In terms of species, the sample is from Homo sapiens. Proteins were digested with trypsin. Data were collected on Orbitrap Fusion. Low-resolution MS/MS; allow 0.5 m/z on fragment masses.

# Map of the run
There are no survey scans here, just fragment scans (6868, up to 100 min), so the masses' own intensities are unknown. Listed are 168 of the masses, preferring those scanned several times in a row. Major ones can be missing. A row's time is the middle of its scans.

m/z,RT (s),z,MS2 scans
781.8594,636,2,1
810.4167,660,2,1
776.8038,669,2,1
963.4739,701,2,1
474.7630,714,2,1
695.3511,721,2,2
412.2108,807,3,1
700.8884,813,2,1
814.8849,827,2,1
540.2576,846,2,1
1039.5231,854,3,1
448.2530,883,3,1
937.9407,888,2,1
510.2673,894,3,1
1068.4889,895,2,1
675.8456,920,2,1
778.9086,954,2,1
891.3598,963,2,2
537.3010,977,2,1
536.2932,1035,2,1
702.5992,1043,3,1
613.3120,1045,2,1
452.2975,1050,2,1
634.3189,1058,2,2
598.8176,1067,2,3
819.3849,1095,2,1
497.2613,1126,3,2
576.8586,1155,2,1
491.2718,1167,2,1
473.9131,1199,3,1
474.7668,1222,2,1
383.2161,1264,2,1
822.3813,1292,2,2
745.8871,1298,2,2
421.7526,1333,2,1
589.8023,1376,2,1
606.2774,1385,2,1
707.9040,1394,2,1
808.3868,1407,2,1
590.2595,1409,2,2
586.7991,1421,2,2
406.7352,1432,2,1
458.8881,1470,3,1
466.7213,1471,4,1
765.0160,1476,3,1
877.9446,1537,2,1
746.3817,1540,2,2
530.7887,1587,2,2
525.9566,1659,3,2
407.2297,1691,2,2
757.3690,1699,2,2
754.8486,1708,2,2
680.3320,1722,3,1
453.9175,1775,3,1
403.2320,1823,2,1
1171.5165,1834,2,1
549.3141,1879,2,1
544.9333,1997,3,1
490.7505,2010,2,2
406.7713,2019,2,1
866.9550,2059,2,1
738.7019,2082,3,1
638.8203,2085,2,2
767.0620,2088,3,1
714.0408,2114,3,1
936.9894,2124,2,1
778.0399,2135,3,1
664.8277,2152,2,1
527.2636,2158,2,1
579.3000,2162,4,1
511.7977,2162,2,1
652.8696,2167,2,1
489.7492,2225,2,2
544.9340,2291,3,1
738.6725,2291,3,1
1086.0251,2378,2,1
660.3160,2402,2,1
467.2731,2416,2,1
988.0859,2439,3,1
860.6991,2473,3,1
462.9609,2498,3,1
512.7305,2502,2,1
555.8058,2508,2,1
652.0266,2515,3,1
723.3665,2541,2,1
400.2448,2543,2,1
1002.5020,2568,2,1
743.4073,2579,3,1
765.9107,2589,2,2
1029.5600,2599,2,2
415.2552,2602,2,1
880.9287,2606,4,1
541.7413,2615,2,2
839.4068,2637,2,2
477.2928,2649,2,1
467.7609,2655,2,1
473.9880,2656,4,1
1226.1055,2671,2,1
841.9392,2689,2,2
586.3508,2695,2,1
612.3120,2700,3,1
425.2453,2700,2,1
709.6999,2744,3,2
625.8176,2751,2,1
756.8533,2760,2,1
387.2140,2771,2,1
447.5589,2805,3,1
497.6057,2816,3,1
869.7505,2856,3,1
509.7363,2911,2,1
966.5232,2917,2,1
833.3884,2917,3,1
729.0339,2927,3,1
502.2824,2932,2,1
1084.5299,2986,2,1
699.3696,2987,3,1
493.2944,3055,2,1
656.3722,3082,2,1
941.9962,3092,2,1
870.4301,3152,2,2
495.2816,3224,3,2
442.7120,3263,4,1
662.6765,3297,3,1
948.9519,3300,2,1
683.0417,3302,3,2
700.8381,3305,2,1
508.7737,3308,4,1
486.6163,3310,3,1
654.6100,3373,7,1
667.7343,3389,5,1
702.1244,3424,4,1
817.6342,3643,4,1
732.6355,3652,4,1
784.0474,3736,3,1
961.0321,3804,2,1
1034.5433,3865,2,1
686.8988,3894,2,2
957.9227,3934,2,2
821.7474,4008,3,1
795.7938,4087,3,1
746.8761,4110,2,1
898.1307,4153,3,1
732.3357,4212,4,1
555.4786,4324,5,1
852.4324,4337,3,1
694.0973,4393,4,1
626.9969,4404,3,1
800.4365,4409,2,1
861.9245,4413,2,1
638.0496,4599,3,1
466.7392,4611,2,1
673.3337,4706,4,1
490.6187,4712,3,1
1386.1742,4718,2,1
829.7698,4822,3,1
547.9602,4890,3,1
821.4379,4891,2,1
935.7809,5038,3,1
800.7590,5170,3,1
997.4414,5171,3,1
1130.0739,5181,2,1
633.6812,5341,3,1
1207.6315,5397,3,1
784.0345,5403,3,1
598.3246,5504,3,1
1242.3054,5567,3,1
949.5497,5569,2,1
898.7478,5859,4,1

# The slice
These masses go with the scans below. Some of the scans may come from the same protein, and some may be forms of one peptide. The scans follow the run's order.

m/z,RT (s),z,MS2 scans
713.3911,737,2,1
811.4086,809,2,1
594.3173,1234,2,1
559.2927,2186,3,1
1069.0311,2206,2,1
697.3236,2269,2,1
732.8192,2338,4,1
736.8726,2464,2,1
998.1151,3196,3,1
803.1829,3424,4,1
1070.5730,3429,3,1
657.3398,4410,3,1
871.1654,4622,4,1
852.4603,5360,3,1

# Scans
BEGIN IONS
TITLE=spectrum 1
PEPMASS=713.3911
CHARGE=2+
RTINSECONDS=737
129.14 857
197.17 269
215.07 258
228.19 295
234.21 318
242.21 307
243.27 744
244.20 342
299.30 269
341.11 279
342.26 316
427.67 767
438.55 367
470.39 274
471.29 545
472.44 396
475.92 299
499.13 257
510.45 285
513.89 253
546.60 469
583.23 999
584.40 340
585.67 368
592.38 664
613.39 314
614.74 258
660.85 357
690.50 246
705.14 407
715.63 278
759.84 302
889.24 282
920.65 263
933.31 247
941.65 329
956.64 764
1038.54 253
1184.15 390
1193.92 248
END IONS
Peptide call: IEVQLKNEHTSK, 0.99
Peaks accounted for: 129.14 [y1-H2O], 956.64 [y8], 243.27 [b2], 592.38 [y10++], 546.60 [b9++], 234.21 [y2], 342.26 [b3], 470.39 [b4], 215.07 [a2]

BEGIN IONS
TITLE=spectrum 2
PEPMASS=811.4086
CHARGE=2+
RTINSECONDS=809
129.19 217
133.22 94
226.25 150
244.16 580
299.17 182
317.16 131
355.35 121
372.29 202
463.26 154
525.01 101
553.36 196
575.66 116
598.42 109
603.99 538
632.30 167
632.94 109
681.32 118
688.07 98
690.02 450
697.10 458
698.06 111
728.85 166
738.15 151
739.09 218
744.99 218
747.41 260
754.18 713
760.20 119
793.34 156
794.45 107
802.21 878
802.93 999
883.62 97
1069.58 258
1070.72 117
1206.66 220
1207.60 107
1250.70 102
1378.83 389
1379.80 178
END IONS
Peptide call: DNSVHWERPQ[+0.9840]KPK, 0.95
Peaks accounted for: 802.21 [prec-H2O++], 754.18 [y12++], 244.16 [y2], 603.99 [y9++], 697.10 [y11++], 690.02 [b11++], 1378.83 [b11], 1069.58 [y8], 1206.66 [y9], 744.99 [y12-H2O++], 129.19 [y1-H2O], 372.29 [y3], 553.36 [b5], 299.17 [b3-H2O], 1379.80 [b11 M+1], 226.25 [y2-H2O], 317.16 [b3], 355.35 [y3-NH3], 1070.72 [y8 M+1], 598.42 [y5], 1207.60 [y9 M+1], 1250.70 [b10], 688.07 [y11-H2O++], 883.62 [y7]

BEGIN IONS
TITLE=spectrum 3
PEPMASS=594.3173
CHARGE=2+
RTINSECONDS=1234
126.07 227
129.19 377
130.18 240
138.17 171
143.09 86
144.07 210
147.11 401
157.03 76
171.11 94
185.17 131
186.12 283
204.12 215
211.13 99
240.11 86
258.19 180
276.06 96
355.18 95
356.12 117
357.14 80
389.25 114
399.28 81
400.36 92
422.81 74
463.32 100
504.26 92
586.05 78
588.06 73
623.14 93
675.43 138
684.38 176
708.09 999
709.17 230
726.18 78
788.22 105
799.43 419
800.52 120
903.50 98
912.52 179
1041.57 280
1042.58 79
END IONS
Peptide call: QKGQLEDLEK, 0.90
Peaks accounted for: 799.43 [b7], 147.11 [y1], 129.19 [y1-H2O], 1041.57 [b9], 258.19 [y2-H2O], 912.52 [b8], 684.38 [b6], 800.52 [b7 M+1], 389.25 [y3], 276.06 [y2], 400.36 [b7++], 504.26 [y4], 240.11 [b2-NH3], 586.05 [prec-NH3++]

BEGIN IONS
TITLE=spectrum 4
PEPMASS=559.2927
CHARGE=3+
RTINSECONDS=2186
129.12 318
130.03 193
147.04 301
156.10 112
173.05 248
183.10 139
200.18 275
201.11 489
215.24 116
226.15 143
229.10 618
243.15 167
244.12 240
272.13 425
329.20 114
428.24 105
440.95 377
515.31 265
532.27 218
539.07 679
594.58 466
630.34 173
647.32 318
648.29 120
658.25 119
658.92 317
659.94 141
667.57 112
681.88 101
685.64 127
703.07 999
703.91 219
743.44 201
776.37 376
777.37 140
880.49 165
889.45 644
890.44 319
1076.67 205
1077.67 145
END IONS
Peptide call: none found

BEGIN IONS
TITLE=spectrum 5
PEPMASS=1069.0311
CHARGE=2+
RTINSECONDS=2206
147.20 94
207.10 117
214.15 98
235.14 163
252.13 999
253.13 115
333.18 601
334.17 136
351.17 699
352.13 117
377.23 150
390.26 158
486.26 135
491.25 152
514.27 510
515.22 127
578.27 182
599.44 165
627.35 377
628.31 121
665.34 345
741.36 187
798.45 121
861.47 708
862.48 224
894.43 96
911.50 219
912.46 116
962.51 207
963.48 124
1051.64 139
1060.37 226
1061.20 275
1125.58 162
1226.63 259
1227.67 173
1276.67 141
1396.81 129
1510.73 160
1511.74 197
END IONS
Peptide call: HNVYINGITYTPVSSTNEK, 0.99
Peaks accounted for: 252.13 [b2], 861.47 [y8], 351.17 [b3], 333.18 [b3-H2O], 514.27 [b4], 627.35 [b5], 665.34 [y6], 1226.63 [y11], 1060.37 [prec-H2O++], 862.48 [y8 M+1], 911.50 [b8], 962.51 [y9], 741.36 [b6], 578.27 [y5], 1227.67 [y11 M+1], 599.44 [a5], 235.14 [b2-NH3], 1125.58 [y10], 1510.73 [y14], 390.26 [y3], 491.25 [y4], 1276.67 [b11], 486.26 [a4], 1396.81 [y13], 515.22 [b4 M+1], 963.48 [y9 M+1], 628.31 [b5 M+1], 798.45 [b7], 352.13 [b3 M+1], 912.46 [b8 M+1], 894.43 [b8-NH3], 147.20 [y1]

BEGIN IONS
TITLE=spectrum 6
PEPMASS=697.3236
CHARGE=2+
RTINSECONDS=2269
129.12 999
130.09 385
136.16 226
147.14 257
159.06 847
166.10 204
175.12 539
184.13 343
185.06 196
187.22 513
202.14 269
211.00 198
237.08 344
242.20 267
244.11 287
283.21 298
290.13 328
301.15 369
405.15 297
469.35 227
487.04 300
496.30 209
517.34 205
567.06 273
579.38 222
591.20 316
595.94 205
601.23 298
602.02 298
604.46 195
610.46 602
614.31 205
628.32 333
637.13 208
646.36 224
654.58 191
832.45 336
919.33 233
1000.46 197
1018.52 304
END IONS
Peptide call: SRGGEDSTSRGER, 0.99
Peaks accounted for: 610.46 [b12++], 175.12 [y1], 301.15 [b3], 283.21 [b3-H2O], 244.11 [b2], 517.34 [y4], 604.46 [y5]

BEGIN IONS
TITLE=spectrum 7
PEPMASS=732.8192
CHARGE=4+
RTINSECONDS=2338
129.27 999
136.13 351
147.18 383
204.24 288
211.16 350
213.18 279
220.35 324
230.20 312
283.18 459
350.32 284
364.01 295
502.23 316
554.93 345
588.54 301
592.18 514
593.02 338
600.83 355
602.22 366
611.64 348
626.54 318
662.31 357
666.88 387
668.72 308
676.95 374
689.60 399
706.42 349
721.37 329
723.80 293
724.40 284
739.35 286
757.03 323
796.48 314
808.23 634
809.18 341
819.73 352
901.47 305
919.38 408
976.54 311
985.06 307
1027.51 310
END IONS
Peptide call: EEC[+57.0215]EHAYPGQITQNMLC[+57.0215]AGDEKYGK, 0.90
Peaks accounted for: 808.23 [y14++], 919.38 [b7], 147.18 [y1], 136.13 [immonium Y], 796.48 [y7], 1027.51 [y9], 204.24 [y2], 739.35 [y6], 350.32 [y3-NH3]

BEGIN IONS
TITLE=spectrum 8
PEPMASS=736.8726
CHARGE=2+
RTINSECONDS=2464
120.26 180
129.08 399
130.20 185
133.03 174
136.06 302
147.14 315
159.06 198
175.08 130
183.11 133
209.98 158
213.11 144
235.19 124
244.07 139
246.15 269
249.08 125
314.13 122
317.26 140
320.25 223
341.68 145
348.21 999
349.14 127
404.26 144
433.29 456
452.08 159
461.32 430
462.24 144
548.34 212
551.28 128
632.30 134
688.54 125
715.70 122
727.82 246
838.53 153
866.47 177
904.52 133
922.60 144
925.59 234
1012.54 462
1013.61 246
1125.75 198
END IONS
Peptide call: [-17.0265]-QVHLSSGTEFSAVK, 0.99
Peaks accounted for: 348.21 [b3], 1012.54 [y10], 433.29 [a4], 461.32 [b4], 129.08 [y1-H2O], 147.14 [y1], 246.15 [y2], 1013.61 [y10 M+1], 727.82 [prec-H2O++], 925.59 [y9], 320.25 [a3], 548.34 [b5], 1125.75 [y11], 120.26 [immonium F], 838.53 [y8], 462.24 [b4 M+1], 404.26 [y4], 922.60 [b9], 317.26 [y3], 904.52 [b9-H2O], 183.11 [a2], 551.28 [y5]

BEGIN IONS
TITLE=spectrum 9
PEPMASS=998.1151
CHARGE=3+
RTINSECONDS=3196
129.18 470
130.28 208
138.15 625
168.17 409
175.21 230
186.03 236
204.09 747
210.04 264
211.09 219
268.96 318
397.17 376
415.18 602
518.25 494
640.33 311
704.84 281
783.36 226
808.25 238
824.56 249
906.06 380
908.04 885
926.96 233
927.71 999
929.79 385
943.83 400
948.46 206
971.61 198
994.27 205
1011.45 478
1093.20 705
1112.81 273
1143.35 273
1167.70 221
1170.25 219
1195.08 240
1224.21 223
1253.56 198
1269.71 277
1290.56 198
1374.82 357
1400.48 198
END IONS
Peptide call: NYHMYVYPVHWQFSELDQHPMDR, 0.99
Peaks accounted for: 1093.20 [y17++], 415.18 [b3], 518.25 [y4], 1011.45 [y8], 906.06 [y21+++], 397.17 [b3-H2O], 808.25 [b6], 926.96 [b14++], 175.21 [y1], 783.36 [y6], 1224.21 [y19++]

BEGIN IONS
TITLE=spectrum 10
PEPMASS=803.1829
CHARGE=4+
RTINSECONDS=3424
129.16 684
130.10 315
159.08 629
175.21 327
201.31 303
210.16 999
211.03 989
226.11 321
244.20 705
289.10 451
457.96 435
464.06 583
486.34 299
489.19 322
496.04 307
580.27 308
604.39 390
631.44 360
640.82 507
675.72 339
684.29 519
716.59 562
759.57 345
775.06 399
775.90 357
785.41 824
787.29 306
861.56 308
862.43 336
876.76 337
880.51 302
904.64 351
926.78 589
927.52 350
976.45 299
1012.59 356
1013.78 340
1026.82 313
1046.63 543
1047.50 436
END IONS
Peptide call: LGTGENLAPWHPIKPGGVLILGQEQDTVGGR, 0.90
Peaks accounted for: 244.20 [a3], 159.08 [immonium W], 1046.63 [y10], 289.10 [y3], 1047.50 [y10 M+1], 604.39 [y6], 175.21 [y1], 489.19 [y5], 861.56 [y8], 880.51 [y25+++], 486.34 [y9-H2O++]

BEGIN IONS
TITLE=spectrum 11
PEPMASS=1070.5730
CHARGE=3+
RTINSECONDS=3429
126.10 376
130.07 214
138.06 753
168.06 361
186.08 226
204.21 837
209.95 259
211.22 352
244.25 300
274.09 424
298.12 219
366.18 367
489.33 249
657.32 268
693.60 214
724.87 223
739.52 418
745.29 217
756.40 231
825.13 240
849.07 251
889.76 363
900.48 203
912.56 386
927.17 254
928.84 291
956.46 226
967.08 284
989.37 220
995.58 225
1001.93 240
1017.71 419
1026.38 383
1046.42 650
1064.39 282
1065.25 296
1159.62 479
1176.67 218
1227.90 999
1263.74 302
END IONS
Peptide call: LGTGENLAPWHPIKPGGVLILGQEQDTVGGR, 0.90
Peaks accounted for: 1227.90 [y23++], 1046.42 [y10], 1159.62 [y11], 1017.71 [y20++], 912.56 [y18++], 1026.38 [b20++], 244.25 [a3], 657.32 [a7], 489.33 [y5], 756.40 [b8], 989.37 [y9], 1176.67 [b11], 693.60 [y13++]

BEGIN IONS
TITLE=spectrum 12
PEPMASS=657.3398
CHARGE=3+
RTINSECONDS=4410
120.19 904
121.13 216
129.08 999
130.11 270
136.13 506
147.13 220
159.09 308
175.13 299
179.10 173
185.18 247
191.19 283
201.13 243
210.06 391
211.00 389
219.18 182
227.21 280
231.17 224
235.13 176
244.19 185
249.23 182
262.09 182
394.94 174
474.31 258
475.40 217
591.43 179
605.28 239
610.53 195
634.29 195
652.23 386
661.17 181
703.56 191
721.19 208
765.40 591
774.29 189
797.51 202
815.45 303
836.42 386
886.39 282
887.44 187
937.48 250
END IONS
Peptide call: KALPELYAFTAC[+57.0215]MWLR, 0.99
Peaks accounted for: 120.19 [immonium F], 765.40 [y5], 136.13 [immonium Y], 836.42 [y6], 159.09 [immonium W], 815.45 [b7], 175.13 [y1], 886.39 [b8 or y14++], 474.31 [y3], 937.48 [y7], 605.28 [y4], 797.51 [b7-H2O]

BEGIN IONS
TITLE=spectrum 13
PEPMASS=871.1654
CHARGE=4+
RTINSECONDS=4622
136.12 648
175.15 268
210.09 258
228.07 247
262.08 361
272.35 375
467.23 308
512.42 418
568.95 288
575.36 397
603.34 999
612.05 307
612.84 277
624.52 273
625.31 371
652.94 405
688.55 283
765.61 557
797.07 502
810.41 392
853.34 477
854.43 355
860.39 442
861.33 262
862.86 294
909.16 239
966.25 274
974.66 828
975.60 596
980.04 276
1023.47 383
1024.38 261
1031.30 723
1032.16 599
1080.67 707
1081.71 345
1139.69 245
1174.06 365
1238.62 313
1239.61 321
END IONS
Peptide call: no peptide assigned

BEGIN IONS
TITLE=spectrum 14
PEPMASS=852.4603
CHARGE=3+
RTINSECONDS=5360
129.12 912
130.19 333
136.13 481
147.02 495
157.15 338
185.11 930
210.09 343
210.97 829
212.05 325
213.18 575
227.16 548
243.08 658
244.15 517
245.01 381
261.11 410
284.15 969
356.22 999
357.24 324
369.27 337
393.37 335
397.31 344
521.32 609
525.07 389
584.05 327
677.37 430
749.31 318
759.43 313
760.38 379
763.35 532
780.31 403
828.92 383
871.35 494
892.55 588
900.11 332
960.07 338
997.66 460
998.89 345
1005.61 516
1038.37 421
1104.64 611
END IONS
Peptide call: VIALQAGGSAEPEEVVLEELQVFK, 0.99
Peaks accounted for: 284.15 [b3], 185.11 [a2], 129.12 [y1-H2O], 1104.64 [y9], 521.32 [y4], 892.55 [y7], 213.18 [b2], 763.35 [y6], 1005.61 [y8], 147.02 [y1], 997.66 [b11], 780.31 [y13++], 397.31 [b4], 393.37 [y3]

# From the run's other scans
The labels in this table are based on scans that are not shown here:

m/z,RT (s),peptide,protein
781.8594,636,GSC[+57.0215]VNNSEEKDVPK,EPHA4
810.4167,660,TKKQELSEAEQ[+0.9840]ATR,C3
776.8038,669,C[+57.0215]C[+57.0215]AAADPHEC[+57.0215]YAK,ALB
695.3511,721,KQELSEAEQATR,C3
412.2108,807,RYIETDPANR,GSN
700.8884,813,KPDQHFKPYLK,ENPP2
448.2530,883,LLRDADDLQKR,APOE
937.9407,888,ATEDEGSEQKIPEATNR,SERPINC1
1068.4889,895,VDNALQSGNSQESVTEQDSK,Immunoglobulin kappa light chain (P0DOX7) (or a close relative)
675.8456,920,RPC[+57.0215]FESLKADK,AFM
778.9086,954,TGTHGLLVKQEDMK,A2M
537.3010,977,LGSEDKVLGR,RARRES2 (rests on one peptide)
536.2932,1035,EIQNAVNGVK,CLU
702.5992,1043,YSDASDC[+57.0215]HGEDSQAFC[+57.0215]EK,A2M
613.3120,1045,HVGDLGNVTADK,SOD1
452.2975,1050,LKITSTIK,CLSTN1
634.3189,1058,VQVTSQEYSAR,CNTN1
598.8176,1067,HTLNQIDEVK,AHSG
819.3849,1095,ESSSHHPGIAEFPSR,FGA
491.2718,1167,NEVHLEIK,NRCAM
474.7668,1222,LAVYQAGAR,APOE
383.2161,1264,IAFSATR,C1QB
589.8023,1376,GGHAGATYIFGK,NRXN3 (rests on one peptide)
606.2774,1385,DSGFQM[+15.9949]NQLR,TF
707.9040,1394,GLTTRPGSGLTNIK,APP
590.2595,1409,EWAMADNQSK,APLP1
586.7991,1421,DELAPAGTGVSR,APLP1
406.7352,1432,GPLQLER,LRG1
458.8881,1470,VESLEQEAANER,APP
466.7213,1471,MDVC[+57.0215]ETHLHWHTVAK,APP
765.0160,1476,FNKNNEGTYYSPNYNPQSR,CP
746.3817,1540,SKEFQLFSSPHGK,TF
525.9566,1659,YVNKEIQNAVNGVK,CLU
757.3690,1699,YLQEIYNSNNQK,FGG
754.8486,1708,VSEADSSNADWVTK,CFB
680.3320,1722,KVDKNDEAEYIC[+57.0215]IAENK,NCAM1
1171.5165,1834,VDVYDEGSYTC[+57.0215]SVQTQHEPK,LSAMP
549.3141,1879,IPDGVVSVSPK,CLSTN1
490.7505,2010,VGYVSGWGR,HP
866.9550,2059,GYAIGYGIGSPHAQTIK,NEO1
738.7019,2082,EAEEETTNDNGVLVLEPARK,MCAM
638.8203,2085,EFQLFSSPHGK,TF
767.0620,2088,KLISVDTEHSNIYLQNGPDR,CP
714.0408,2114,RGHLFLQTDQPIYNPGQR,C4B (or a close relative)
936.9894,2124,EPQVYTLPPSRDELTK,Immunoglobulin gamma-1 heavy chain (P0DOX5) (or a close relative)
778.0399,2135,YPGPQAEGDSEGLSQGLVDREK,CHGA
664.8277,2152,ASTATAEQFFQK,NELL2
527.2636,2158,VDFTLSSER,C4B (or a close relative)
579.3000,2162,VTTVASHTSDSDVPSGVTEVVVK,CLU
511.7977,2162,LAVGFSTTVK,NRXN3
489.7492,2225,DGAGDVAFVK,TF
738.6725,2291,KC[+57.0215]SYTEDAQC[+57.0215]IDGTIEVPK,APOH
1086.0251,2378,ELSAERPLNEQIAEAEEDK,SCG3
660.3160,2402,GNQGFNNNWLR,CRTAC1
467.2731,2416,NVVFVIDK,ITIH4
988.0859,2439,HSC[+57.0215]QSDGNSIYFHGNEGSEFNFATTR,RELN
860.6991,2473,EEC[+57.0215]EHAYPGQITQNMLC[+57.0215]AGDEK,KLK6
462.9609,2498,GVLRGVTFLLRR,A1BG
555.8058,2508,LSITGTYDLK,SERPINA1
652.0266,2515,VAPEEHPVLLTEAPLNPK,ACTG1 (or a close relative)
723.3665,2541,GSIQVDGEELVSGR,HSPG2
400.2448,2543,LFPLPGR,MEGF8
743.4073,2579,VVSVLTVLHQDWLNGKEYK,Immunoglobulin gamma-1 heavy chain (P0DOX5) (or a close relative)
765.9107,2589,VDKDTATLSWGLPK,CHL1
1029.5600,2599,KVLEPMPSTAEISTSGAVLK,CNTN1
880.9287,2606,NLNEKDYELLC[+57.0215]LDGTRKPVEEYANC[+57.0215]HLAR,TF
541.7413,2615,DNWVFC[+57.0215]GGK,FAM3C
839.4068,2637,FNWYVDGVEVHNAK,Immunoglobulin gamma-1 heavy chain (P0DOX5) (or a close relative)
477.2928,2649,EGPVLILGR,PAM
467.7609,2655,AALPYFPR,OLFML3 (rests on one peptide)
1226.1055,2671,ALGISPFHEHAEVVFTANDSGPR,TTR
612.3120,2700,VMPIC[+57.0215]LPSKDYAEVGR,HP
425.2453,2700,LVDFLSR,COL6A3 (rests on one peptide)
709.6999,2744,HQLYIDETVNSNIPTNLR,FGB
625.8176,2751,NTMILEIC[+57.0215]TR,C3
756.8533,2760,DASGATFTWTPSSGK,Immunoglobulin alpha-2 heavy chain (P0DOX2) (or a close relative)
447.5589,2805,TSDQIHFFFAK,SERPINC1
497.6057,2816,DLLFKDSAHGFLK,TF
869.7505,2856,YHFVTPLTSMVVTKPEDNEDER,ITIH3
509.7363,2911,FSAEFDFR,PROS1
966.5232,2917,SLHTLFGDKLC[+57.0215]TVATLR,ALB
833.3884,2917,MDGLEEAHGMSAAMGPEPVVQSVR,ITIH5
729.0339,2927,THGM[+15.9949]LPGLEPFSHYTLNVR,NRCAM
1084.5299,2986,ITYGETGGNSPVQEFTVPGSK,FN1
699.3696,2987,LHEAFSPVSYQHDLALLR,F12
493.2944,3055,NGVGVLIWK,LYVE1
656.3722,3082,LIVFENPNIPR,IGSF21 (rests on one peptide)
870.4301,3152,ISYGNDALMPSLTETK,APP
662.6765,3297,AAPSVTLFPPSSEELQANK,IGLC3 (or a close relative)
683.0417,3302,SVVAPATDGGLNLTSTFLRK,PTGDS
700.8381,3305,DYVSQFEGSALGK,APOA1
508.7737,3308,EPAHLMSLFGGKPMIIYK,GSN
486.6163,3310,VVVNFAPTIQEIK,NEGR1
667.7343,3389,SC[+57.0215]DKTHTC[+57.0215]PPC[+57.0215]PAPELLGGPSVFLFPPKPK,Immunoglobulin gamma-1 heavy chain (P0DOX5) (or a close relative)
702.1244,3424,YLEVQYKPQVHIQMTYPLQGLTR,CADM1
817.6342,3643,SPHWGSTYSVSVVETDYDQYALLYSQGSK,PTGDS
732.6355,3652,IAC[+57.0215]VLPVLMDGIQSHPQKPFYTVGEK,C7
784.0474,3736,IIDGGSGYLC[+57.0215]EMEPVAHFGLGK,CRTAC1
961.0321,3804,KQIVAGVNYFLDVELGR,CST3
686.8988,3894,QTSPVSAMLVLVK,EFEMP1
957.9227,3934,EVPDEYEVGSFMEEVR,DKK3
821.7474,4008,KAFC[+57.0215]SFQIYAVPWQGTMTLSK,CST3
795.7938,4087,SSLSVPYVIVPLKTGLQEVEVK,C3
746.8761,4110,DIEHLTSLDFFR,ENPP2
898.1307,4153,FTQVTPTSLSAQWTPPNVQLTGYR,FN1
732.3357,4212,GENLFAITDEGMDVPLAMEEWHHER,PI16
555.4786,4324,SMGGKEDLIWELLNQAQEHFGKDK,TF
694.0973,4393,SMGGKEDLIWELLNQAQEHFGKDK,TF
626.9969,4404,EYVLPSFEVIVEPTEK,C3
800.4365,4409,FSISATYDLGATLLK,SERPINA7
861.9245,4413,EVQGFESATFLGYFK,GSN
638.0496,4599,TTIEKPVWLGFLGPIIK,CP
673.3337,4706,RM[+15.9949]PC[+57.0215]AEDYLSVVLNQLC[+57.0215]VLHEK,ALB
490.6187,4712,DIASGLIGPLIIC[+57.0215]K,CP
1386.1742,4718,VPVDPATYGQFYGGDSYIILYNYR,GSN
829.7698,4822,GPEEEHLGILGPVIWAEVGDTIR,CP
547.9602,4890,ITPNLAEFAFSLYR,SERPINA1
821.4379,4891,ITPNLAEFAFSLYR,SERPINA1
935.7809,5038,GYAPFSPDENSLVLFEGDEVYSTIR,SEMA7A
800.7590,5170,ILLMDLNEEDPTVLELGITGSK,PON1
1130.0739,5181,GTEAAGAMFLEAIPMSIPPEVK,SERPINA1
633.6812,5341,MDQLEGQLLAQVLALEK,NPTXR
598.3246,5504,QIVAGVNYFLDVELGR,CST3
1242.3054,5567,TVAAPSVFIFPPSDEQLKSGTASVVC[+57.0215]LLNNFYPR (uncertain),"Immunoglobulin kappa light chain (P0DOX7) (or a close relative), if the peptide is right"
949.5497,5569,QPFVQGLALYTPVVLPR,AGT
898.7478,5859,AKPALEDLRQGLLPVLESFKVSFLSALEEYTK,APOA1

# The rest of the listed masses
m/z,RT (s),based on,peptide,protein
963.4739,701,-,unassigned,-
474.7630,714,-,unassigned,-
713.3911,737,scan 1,IEVQLKNEHTSK,PROS1
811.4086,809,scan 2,DNSVHWERPQ[+0.9840]KPK,A2M
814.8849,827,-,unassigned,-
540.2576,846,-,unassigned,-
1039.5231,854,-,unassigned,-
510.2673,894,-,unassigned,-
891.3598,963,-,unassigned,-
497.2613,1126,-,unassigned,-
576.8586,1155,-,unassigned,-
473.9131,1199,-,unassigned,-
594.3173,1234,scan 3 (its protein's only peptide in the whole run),QKGQLEDLEK,CCDC88A (rests on one peptide)
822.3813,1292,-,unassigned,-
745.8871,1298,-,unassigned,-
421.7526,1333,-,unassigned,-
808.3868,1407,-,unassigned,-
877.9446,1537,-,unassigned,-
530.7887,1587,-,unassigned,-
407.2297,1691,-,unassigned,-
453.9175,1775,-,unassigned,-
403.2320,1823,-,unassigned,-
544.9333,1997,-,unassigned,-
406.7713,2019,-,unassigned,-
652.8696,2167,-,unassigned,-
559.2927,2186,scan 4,unassigned,-
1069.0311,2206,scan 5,HNVYINGITYTPVSSTNEK,A2M
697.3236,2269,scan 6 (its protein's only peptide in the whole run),SRGGEDSTSRGER,RBM15 (rests on one peptide)
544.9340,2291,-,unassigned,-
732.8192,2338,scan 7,EEC[+57.0215]EHAYPGQITQNMLC[+57.0215]AGDEKYGK,KLK6
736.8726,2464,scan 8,[-17.0265]-QVHLSSGTEFSAVK,CNTNAP4
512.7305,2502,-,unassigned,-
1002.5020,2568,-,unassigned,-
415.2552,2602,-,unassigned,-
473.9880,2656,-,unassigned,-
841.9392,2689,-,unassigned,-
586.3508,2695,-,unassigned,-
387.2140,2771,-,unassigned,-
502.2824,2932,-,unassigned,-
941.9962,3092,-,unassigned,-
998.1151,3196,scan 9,NYHMYVYPVHWQFSELDQHPMDR,SPARCL1
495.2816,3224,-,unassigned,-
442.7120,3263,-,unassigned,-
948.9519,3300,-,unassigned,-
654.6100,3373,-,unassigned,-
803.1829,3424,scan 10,LGTGENLAPWHPIKPGGVLILGQEQDTVGGR,NPTX2
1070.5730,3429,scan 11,LGTGENLAPWHPIKPGGVLILGQEQDTVGGR,NPTX2
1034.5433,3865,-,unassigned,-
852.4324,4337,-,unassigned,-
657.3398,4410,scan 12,KALPELYAFTAC[+57.0215]MWLR,NPTXR
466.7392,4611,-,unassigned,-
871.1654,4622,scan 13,unassigned,-
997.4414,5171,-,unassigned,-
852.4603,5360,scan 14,VIALQAGGSAEPEEVVLEELQVFK,SEMA3G
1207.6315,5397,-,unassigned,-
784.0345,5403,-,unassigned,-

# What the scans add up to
- Scans 2 and 5: 2 peptides of Alpha-2-macroglobulin (A2M, P01023). These scans cover residues 646-664 and 1178-1190 of its 1474 residues.